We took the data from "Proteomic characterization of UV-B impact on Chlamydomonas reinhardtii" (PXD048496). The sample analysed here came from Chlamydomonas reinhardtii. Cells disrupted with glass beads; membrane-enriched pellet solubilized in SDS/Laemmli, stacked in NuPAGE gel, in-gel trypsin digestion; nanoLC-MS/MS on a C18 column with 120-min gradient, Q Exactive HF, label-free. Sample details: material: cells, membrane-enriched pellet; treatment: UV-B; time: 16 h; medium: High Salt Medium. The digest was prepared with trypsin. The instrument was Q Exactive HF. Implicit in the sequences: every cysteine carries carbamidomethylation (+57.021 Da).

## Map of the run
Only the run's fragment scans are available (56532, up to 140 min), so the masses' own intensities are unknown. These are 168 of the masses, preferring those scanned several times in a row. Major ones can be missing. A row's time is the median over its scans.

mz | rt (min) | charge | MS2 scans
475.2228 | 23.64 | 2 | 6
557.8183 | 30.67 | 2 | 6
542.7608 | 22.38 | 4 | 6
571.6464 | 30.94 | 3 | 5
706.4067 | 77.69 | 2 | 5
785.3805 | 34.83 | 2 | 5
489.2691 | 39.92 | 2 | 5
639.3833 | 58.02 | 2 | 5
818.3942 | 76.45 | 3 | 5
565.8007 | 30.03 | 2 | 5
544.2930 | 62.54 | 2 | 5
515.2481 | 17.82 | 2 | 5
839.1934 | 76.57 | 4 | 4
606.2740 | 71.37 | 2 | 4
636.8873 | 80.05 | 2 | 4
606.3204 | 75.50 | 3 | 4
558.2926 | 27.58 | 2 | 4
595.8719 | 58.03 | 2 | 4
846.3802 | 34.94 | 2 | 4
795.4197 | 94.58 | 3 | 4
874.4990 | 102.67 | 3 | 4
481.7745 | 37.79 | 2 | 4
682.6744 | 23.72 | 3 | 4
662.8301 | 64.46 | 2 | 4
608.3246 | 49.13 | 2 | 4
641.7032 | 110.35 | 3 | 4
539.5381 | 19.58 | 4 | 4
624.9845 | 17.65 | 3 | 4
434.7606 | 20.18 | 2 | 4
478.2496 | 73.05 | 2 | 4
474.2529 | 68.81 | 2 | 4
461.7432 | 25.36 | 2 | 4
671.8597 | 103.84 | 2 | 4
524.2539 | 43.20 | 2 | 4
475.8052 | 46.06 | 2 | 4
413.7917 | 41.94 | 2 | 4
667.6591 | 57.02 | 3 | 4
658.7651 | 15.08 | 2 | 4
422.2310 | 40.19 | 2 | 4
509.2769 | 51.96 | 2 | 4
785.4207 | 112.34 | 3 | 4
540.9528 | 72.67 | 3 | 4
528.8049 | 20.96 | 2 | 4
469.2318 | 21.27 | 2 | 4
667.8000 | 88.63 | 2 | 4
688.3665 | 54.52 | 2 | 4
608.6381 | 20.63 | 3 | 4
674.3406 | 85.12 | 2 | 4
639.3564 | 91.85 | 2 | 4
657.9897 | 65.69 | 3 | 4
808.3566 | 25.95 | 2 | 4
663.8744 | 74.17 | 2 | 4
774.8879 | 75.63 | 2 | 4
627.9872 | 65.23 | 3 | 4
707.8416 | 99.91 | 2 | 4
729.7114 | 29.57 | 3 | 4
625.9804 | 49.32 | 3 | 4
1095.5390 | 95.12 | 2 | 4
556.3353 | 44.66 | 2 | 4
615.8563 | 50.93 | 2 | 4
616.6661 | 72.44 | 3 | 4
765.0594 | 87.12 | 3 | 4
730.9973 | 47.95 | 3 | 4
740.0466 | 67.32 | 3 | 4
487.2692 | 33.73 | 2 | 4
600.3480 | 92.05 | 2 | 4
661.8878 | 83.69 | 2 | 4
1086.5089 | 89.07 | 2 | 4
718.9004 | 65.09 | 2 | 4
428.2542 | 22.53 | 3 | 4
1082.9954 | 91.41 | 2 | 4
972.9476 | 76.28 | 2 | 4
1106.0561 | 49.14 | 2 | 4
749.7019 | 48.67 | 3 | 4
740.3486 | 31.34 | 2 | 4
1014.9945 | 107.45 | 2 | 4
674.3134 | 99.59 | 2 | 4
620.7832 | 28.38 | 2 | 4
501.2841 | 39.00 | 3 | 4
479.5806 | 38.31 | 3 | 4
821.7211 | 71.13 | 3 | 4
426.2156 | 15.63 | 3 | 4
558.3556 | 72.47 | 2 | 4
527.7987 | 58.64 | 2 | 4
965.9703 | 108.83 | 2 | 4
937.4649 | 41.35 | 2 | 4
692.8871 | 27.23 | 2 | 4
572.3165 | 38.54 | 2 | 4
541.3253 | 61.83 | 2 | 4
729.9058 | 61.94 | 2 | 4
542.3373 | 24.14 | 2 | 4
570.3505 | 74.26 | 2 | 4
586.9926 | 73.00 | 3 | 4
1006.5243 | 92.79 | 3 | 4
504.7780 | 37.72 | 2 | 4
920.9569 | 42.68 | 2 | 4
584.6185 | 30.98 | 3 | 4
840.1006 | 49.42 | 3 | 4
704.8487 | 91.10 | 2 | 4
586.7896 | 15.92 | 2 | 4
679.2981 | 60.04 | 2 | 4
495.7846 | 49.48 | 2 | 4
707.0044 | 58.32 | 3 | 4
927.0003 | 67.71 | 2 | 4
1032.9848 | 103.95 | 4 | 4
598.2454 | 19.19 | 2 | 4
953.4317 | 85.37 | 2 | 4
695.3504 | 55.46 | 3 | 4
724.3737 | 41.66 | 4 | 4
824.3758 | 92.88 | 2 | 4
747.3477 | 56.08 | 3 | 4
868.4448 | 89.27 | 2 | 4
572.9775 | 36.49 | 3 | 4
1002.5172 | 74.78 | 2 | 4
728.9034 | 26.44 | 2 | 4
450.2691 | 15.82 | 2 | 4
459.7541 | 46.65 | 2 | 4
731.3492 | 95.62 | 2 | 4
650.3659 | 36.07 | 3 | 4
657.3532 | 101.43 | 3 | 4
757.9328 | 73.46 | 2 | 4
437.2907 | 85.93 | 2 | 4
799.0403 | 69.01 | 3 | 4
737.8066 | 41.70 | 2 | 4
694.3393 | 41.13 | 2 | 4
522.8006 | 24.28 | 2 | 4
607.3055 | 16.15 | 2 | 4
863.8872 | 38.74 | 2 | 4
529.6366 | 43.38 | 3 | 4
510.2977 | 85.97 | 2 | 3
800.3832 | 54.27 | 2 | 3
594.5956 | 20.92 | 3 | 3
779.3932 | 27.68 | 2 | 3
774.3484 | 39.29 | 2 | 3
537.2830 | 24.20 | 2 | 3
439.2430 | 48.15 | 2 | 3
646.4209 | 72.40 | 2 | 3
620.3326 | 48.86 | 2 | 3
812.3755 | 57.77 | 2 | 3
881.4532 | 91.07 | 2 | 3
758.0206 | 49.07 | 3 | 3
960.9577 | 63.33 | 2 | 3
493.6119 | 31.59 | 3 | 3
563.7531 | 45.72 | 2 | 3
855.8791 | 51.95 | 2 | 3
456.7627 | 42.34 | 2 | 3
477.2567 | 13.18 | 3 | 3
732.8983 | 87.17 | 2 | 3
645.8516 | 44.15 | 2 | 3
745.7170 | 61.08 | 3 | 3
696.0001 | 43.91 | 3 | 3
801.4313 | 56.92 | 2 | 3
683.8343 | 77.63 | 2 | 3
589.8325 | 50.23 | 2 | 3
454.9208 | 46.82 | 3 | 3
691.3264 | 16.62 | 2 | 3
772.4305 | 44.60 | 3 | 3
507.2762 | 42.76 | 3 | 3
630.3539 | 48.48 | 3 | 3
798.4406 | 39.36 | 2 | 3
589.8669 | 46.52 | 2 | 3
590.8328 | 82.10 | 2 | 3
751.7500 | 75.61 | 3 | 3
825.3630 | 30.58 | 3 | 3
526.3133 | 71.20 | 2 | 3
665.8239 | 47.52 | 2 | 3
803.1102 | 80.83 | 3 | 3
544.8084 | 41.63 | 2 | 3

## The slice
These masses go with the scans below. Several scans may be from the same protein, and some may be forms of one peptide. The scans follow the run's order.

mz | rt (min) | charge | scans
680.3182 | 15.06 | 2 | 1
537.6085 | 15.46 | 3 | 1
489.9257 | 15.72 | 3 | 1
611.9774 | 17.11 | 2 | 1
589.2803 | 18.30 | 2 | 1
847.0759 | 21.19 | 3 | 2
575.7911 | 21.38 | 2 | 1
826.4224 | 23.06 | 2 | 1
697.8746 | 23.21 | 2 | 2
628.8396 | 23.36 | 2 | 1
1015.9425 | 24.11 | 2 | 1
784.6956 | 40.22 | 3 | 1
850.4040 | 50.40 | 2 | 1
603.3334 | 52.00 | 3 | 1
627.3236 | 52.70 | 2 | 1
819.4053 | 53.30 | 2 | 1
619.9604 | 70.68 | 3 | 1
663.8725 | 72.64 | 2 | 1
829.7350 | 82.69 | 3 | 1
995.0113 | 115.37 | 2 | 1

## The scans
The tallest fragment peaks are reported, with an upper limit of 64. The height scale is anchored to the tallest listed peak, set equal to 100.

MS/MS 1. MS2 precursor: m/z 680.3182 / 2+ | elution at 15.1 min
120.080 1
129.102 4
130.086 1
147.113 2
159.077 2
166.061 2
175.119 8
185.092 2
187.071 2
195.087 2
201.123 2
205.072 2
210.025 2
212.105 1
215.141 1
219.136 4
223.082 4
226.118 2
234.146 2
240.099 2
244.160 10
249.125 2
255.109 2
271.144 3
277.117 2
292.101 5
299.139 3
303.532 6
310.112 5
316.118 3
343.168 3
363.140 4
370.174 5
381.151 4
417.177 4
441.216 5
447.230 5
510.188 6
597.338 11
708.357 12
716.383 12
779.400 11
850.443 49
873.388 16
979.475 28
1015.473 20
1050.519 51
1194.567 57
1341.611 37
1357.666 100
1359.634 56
Candidate: [Formyl]-HGSAEAAAAVYER
Estimated confidence: 0.90
Source protein: Suppressor of forked domain-containing protein (CHLRE_16g670300v5, A0A2K3CUA0)
Annotation:
y1 175.12
y6 708.36
y7 779.40
y8 850.44
y9 979.48
y10 1050.52
y12 1194.57
b1 166.06
b2 223.08
b3 310.11
b4 381.15
b5 510.19
b2-H2O 205.07
b3-H2O 292.10
b4-H2O 363.14
a2 195.09
int(SA) 159.08

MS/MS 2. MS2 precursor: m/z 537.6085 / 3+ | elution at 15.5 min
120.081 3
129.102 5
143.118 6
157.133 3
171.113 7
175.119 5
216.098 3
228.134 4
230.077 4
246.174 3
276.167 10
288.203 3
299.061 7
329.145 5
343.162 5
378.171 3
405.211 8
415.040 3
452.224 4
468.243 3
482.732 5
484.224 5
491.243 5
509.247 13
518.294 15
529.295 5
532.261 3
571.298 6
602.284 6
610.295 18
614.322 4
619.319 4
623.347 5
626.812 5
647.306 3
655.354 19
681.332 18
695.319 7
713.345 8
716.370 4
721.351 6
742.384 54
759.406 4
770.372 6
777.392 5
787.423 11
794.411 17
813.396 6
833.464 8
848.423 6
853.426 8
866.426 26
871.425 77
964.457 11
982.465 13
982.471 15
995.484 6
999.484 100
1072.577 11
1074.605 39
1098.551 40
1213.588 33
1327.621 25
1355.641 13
Candidate: VALNDVQESHLETR
Estimated confidence: 0.99
Source protein: PsbP C-terminal domain-containing protein (CHLRE_07g328200v5, A8IHH9)
Annotation:
y1 175.12
y2 276.17
y3 405.21
y4 518.29
y5 655.35
y6 742.38
y7 871.43
y8 999.48
y9 1098.55
y10 1213.59
y11 1327.62
b2 171.11
y7-H2O 853.43
y8-NH3 982.47
y8-H2O^2+ 491.24
a2 143.12
int(LN) 228.13
int(ND) 230.08
int(NDV) 329.15
int(LND) 343.16

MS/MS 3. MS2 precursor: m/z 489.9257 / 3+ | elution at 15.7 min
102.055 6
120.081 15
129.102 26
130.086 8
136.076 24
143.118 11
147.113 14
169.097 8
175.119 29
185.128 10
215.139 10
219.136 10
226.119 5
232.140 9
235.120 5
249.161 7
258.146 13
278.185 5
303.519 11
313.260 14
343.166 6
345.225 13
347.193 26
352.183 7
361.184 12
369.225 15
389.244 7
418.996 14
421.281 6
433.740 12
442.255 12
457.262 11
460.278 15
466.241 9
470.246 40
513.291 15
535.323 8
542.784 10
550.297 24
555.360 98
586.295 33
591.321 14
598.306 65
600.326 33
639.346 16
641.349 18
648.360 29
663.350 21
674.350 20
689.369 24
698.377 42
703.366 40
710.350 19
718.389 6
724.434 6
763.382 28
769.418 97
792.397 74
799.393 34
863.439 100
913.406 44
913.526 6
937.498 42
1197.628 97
Candidate: RGGAAGAGAEDPLLGR
Estimated confidence: 0.90
Source protein: NusG-like N-terminal domain-containing protein (CHLRE_06g284550v5, A0A2K3DPV0)
Annotation:
y1 175.12
y2 232.14
y3 345.23
y5 555.36
y5^2+ 278.19
y13 1197.63
b6 470.25
b8 598.31
b11 913.41
a6 442.26
E immonium 102.06

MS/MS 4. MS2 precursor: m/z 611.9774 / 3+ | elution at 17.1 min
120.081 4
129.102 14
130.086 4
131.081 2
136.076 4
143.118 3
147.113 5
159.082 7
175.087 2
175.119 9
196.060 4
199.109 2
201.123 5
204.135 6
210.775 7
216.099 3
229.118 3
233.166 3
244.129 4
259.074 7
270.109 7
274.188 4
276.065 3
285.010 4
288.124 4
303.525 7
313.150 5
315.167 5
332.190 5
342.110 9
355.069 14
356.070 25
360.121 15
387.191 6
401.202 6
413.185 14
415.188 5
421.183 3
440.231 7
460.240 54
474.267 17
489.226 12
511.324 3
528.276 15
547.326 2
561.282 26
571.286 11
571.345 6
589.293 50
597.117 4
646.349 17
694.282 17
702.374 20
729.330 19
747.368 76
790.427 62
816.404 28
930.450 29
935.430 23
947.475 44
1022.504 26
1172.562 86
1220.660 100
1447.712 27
Candidate: GTEVFKNQNNLDEAVR
Estimated confidence: 0.99
Source protein: Photosystem-II repair protein (REP27, A1YSB4)
Annotation:
y1 175.12
y2 274.19
y4 474.27
y5 589.29
y6 702.37
y8 930.45
y10 1172.56
y12 1447.71
b3 288.12
b4 387.19
y5-H2O 571.29
b3-H2O 270.11
a2 131.08
F immonium 120.08

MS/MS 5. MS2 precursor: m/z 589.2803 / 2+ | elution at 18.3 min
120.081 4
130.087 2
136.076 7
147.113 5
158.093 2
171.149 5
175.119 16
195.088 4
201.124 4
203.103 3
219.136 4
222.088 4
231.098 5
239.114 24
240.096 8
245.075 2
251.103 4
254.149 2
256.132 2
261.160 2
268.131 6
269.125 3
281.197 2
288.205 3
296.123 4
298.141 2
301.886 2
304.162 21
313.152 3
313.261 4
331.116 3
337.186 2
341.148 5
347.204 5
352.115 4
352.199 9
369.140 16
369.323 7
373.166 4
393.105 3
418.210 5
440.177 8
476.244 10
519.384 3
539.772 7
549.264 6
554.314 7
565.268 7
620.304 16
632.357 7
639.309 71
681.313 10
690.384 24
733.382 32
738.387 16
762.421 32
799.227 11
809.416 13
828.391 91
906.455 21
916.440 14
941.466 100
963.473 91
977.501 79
Candidate: [Gln->pyro-Glu]-QQEAVYEATR
Estimated confidence: 0.99
Source protein: Suppressor of forked domain-containing protein (CHLRE_16g670300v5, A0A2K3CUA0)
Annotation:
y1 175.12
y3 347.20
y4 476.24
y5 639.31
y7 809.42
b2 240.10
b3 369.14
b4 440.18
y1-NH3 158.09
b2-H2O 222.09
b3-NH3 352.12
a3 341.15
Y immonium 136.08

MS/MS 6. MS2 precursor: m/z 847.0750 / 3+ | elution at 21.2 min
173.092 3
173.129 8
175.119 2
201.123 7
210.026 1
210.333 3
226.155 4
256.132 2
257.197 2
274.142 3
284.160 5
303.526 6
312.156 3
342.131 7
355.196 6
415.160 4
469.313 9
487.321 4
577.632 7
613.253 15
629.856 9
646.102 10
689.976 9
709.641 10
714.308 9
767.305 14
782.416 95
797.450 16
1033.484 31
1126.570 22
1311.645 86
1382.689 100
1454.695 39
Candidate: TVTATPEDAEAAAGGAEAEAEQPKPK
Estimated confidence: 0.90
Source protein: NusG-like N-terminal domain-containing protein (CHLRE_06g284550v5, A0A2K3DPV0)
Annotation:
y4 469.31
y7 797.45
y10 1126.57
y13 1311.65
y14 1382.69
y21^2+ 1033.48
b2 201.12
y2-H2O 226.16
b3-H2O 284.16
b4-H2O 355.20
a2 173.13
int(TA) 173.09
int(PED) 342.13

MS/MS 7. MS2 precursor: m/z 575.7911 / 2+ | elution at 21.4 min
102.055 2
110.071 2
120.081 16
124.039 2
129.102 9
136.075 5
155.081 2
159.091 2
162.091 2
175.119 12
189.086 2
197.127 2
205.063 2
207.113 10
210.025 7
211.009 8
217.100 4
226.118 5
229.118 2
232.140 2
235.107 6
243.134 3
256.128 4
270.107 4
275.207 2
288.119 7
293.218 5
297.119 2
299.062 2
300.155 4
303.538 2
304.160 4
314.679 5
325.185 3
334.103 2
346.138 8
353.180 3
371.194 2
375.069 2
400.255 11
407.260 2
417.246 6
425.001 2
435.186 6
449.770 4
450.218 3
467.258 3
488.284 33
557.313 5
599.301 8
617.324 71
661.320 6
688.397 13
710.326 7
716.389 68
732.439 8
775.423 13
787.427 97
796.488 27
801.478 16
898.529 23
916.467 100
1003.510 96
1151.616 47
Candidate: FSEAVEAIER
Estimated confidence: 0.99
Source protein: Photosystem-II repair protein (REP27, A1YSB4)
Annotation:
y1 175.12
y2 304.16
y3 417.25
y4 488.28
y5 617.32
y6 716.39
y7 787.43
y8 916.47
y9 1003.51
b2 235.11
b4 435.19
b2-H2O 217.10
b3-H2O 346.14
a2 207.11
int(VE) 229.12
int(IE) 243.13
int(SEA-H2O) 270.11
int(SEA) 288.12
int(EAV) 300.16
int(AVEA) 371.19
E immonium 102.06
F immonium 120.08

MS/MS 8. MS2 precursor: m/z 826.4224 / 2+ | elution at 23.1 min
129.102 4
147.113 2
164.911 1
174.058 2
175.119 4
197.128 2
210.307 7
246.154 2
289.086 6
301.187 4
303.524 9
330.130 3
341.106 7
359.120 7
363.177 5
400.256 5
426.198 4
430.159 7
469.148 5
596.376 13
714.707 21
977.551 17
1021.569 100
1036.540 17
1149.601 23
Candidate: [Acetyl]-MDVDKPAEQPVVGPK
Estimated confidence: 0.99
Source protein: Suppressor of forked domain-containing protein (CHLRE_16g670300v5, A0A2K3CUA0)
Annotation:
y1 147.11
y3 301.19
y4 400.26
y6 596.38
y10 1021.57
b1 174.06
b2 289.09
y1-H2O 129.10
int(PV) 197.13
int(DVD) 330.13
int(PAEQ) 426.20

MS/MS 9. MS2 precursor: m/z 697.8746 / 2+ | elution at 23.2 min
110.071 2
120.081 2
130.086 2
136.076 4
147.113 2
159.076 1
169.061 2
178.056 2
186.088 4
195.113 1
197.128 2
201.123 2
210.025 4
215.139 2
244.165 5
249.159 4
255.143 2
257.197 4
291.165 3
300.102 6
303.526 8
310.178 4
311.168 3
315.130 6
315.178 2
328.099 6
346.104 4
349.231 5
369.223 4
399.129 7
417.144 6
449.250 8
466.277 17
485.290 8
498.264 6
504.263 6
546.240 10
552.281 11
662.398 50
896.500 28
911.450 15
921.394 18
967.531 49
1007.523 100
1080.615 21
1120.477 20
Candidate: GQEIAYAPVPPPR
Estimated confidence: 0.99
Source protein: NusG-like N-terminal domain-containing protein (CHLRE_06g284550v5, A0A2K3DPV0)
Annotation:
y3 369.22
y4 466.28
y6 662.40
y8 896.50
y9 967.53
y10 1080.62
b2 186.09
b3 315.13
y2-NH3 255.14
y4-NH3 449.25
b2-NH3 169.06
b9-H2O 911.45
int(PP) 195.11
int(PV) 197.13
Y immonium 136.08

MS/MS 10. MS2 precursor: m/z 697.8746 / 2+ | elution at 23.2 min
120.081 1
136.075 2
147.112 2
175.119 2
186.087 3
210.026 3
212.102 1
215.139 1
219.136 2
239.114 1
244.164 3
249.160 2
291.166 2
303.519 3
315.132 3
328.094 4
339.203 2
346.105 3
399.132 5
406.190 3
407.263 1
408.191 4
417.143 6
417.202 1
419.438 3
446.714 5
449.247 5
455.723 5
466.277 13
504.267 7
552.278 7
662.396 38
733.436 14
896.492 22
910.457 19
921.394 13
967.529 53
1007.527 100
Same precursor as scan 9 and at about the same time. The peaks in common include scan 9's b2, b3, y4, y6, y8 and y9.
Candidate: GQEIAYAPVPPPR
Estimated confidence: 0.99
Source protein: NusG-like N-terminal domain-containing protein (CHLRE_06g284550v5, A0A2K3DPV0)
Annotation:
y1 175.12
y4 466.28
y6 662.40
y7 733.44
y8 896.49
y9 967.53
b2 186.09
b3 315.13
y4-NH3 449.25
Y immonium 136.08

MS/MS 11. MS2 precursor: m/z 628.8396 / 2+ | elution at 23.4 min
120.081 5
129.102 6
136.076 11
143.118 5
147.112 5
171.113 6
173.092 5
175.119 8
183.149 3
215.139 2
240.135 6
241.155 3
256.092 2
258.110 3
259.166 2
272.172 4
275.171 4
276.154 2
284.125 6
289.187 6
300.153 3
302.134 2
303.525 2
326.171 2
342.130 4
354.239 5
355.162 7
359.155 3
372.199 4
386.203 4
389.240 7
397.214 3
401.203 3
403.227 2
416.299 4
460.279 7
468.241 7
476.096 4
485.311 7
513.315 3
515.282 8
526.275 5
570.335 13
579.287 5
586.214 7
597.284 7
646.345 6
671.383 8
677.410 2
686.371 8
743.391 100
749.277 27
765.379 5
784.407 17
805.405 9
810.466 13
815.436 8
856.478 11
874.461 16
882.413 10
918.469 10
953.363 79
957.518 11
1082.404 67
Candidate: VAETLPADALEK
Estimated confidence: 0.99
Source protein: NAD(P)H dehydrogenase (quinone) (CHLRE_10g456000v5, A8I0H0)
Annotation:
y1 147.11
y2 276.15
y3 389.24
y4 460.28
y6 646.35
y7 743.39
y7^2+ 372.20
y8 856.48
y9 957.52
b2 171.11
b3 300.15
b4 401.20
y1-H2O 129.10
a2 143.12
int(ADA) 258.11
int(PAD) 284.13
int(AET) 302.13
int(PADA) 355.16
int(PADAL) 468.24
int(PADALE) 597.28

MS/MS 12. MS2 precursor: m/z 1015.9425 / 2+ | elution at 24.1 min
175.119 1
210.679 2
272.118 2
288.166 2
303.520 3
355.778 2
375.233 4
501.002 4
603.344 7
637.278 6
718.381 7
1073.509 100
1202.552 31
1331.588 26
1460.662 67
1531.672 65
Candidate: GAADGQAEEEPEEDVESLR
Estimated confidence: 0.99
Source protein: NusG-like N-terminal domain-containing protein (CHLRE_06g284550v5, A0A2K3DPV0)
Annotation:
y1 175.12
y3 375.23
y5 603.34
y9 1073.51
y10 1202.55
y11 1331.59
y13 1531.67

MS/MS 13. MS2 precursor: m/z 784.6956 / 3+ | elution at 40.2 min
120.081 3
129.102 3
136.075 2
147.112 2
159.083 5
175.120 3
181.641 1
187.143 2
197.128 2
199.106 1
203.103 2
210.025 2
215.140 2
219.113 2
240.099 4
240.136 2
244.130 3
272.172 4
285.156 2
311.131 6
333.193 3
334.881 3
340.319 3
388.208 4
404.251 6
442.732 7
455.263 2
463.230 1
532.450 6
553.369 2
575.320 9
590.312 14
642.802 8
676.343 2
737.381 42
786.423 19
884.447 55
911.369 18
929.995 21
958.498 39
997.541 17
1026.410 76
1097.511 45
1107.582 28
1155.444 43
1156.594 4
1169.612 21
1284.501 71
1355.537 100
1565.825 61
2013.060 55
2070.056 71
Candidate: [Gln->pyro-Glu]-QQAAREEDDEEALFFADKEK
Estimated confidence: 0.99
Source protein: Era-type G domain-containing protein (CHLRE_02g141706v5, A0A2K3E4B6)
Annotation:
y1 147.11
y3 404.25
y5 590.31
y6 737.38
y7 884.45
y7^2+ 442.73
y8 997.54
b2 240.10
b3 311.13
b8 911.37
b9 1026.41
b10 1155.44
b11 1284.50
b12 1355.54
y1-H2O 129.10
int(FA) 219.11
int(DK) 244.13
F immonium 120.08

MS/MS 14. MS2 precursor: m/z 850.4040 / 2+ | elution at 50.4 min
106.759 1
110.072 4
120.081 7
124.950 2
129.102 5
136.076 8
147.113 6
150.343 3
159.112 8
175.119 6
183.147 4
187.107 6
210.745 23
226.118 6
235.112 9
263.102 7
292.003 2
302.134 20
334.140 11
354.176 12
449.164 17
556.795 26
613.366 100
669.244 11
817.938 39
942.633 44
Candidate: SVDFADMYGTPQQLK
Estimated confidence: 0.90
Source protein: Suppressor of forked domain-containing protein (CHLRE_16g670300v5, A0A2K3CUA0)
Annotation:
y1 147.11
y5 613.37
b2 187.11
b3 302.13
y1-H2O 129.10
a2 159.11
int(DFA) 334.14
int(PQQ) 354.18
int(DFAD) 449.16
F immonium 120.08
Y immonium 136.08

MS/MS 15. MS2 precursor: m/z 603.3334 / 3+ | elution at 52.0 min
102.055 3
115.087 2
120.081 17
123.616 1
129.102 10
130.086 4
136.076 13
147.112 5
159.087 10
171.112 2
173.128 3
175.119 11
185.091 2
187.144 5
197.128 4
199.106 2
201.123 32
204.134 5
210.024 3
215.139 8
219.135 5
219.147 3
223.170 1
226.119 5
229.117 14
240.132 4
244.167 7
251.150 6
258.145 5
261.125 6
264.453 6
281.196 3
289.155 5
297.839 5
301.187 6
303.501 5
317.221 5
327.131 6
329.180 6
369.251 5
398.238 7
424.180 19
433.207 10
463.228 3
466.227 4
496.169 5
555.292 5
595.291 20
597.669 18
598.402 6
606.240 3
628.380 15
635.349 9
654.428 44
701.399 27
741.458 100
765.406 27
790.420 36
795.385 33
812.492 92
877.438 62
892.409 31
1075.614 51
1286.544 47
Candidate: none found

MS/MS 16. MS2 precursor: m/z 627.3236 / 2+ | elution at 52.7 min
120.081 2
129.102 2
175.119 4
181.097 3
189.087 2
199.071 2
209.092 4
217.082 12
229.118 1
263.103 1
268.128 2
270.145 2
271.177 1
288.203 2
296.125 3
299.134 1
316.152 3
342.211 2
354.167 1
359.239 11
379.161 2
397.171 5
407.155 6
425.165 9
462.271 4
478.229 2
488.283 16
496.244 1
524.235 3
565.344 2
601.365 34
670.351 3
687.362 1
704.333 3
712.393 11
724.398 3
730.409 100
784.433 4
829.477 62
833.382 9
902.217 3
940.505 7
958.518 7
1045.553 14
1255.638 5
Candidate: [Gln->pyro-Glu]-QPSEVELEALR
Estimated confidence: 0.99
Source protein: NAD(P)H dehydrogenase (quinone) (CHLRE_10g456000v5, A8I0H0)
Annotation:
y1 175.12
y2 288.20
y3 359.24
y4 488.28
y5 601.37
y6 730.41
y7 829.48
y8 958.52
y9 1045.55
b2 209.09
b3 296.13
b4 425.17
b5 524.24
y2-NH3 271.18
y3-NH3 342.21
y6-H2O 712.39
y8-H2O 940.51
b4-H2O 407.16
a2 181.10
a3 268.13
a4 397.17
int(SE-CO) 189.09
int(SE-H2O) 199.07
int(SE) 217.08
int(EV) 229.12
int(SEV) 316.15

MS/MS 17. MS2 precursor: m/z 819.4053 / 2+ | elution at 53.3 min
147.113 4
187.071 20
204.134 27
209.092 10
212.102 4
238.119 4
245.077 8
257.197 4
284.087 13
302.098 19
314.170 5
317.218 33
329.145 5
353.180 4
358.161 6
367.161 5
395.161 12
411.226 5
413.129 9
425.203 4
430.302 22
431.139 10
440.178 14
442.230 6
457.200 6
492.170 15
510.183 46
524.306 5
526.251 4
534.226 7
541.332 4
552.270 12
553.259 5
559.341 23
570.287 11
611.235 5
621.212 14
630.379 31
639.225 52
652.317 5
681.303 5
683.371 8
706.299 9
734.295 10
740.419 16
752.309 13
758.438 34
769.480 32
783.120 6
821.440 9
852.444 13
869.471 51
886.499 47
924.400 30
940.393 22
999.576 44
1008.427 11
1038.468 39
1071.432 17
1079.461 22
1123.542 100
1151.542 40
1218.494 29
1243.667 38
Candidate: [Gln->pyro-Glu]-QPGEDELQQAEILGK
Estimated confidence: 0.99
Source protein: NAD(P)H dehydrogenase (quinone) (CHLRE_10g456050v5, Q19VH4)
Annotation:
y1 147.11
y2 204.13
y3 317.22
y4 430.30
y5 559.34
y6 630.38
y7 758.44
y8 886.50
y9 999.58
b2 209.09
b5 510.18
b6 639.23
b7 752.31
b9 1008.43
b10 1079.46
y5-H2O 541.33
y8-NH3 869.47
b5-H2O 492.17
b6-H2O 621.21
b7-H2O 734.30
a3 238.12
int(GE) 187.07
int(ED) 245.08
int(GED-H2O) 284.09
int(GED) 302.10
int(AEI) 314.17
int(QAE) 329.15
int(DEL) 358.16
int(GEDE) 431.14
int(QAEI) 442.23
int(QQAE) 457.20

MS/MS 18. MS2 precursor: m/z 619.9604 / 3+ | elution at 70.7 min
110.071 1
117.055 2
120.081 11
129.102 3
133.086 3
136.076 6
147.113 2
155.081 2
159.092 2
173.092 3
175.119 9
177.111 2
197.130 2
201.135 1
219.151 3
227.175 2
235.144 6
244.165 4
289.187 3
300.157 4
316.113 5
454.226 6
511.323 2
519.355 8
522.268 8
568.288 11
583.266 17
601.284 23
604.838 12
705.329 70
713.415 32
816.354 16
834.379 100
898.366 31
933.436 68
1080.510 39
Candidate: not identified

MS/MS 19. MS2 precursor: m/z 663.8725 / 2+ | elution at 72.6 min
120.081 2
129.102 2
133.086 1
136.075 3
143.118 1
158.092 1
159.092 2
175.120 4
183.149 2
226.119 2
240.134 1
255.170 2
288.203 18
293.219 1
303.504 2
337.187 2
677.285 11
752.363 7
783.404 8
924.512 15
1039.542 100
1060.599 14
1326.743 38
Candidate: [Formyl]-LIVALRDDDLR
Estimated confidence: 0.35
Source protein: Photosystem-II repair protein (REP27, A1YSB4), if the peptide is right
Annotation:
y1 175.12
y2 288.20
b2 255.17
b8 924.51
b9 1039.54
y1-NH3 158.09
precursor 1326.74

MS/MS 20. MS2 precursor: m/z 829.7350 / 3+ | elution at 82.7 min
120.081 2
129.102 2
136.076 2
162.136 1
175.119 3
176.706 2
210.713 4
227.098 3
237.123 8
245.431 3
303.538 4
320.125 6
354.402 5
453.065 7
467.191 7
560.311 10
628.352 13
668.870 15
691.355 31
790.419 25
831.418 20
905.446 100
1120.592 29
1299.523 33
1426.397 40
Candidate: unassigned

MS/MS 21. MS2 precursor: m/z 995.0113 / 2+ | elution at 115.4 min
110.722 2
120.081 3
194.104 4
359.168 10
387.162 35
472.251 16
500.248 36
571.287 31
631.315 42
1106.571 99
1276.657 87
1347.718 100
Candidate: [Gln->pyro-Glu]-QAGFLAAAGLYALQNNVER
Estimated confidence: 0.90
Source protein: Aromatic amino acid beta-eliminating lyase/threonine aldolase domain-containing protein (CHLRE_10g423550v5, A8ICF1)
Annotation:
y5 631.32
y9 1106.57
y11 1276.66
y12 1347.72
b4 387.16
b5 500.25
b6 571.29
a4 359.17
F immonium 120.08

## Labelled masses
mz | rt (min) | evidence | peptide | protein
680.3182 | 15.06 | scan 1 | [Formyl]-HGSAEAAAAVYER | Suppressor of forked domain-containing protein (A0A2K3CUA0)
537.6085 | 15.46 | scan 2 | VALNDVQESHLETR | PsbP C-terminal domain-containing protein (A8IHH9)
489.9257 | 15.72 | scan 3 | RGGAAGAGAEDPLLGR | NusG-like N-terminal domain-containing protein (A0A2K3DPV0)
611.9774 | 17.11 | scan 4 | GTEVFKNQNNLDEAVR | REP27
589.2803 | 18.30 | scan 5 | [Gln->pyro-Glu]-QQEAVYEATR | Suppressor of forked domain-containing protein (A0A2K3CUA0)
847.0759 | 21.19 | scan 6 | TVTATPEDAEAAAGGAEAEAEQPKPK | NusG-like N-terminal domain-containing protein (A0A2K3DPV0)
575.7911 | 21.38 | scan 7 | FSEAVEAIER | REP27
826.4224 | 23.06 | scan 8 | [Acetyl]-MDVDKPAEQPVVGPK | Suppressor of forked domain-containing protein (A0A2K3CUA0)
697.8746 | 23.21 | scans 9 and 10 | GQEIAYAPVPPPR | NusG-like N-terminal domain-containing protein (A0A2K3DPV0)
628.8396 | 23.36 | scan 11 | VAETLPADALEK | NAD(P)H dehydrogenase (quinone) (A8I0H0)
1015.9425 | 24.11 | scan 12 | GAADGQAEEEPEEDVESLR | NusG-like N-terminal domain-containing protein (A0A2K3DPV0)
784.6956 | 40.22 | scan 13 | [Gln->pyro-Glu]-QQAAREEDDEEALFFADKEK | Era-type G domain-containing protein (A0A2K3E4B6)
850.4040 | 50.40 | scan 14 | SVDFADMYGTPQQLK | Suppressor of forked domain-containing protein (A0A2K3CUA0)
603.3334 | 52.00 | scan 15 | no label | -
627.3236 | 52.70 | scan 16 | [Gln->pyro-Glu]-QPSEVELEALR | NAD(P)H dehydrogenase (quinone) (A8I0H0)
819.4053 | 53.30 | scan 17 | [Gln->pyro-Glu]-QPGEDELQQAEILGK | NAD(P)H dehydrogenase (quinone) (Q19VH4)
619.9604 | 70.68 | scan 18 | no label | -
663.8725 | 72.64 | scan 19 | [Formyl]-LIVALRDDDLR (only a guess) | REP27, if the peptide is right
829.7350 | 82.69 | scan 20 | no label | -
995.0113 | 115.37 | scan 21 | [Gln->pyro-Glu]-QAGFLAAAGLYALQNNVER | Aromatic amino acid beta-eliminating lyase/threonine aldolase domain-containing protein (A8ICF1)

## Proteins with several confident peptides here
- Scans 1, 5, 8 and 14: 4 peptides of Suppressor of forked domain-containing protein (CHLRE_16g670300v5, A0A2K3CUA0). These scans cover residues 1-15, 100-112, 334-343 and 665-679 of its 801 residues.
- Scans 3, 6, 9, 10 and 12: 4 peptides of NusG-like N-terminal domain-containing protein (CHLRE_06g284550v5, A0A2K3DPV0). These scans cover residues 117-142, 496-514, 520-532 and 752-767 of its 1093 residues.
- Scans 4 and 7: 2 peptides of Photosystem-II repair protein (REP27, A1YSB4). These scans cover residues 65-80 and 112-121 of its 449 residues. Scan 19 may belong here too.
- Scans 11 and 16: 2 peptides of NAD(P)H dehydrogenase (quinone) (CHLRE_10g456000v5, A8I0H0). These scans cover residues 116-127 and 254-264 of its 279 residues.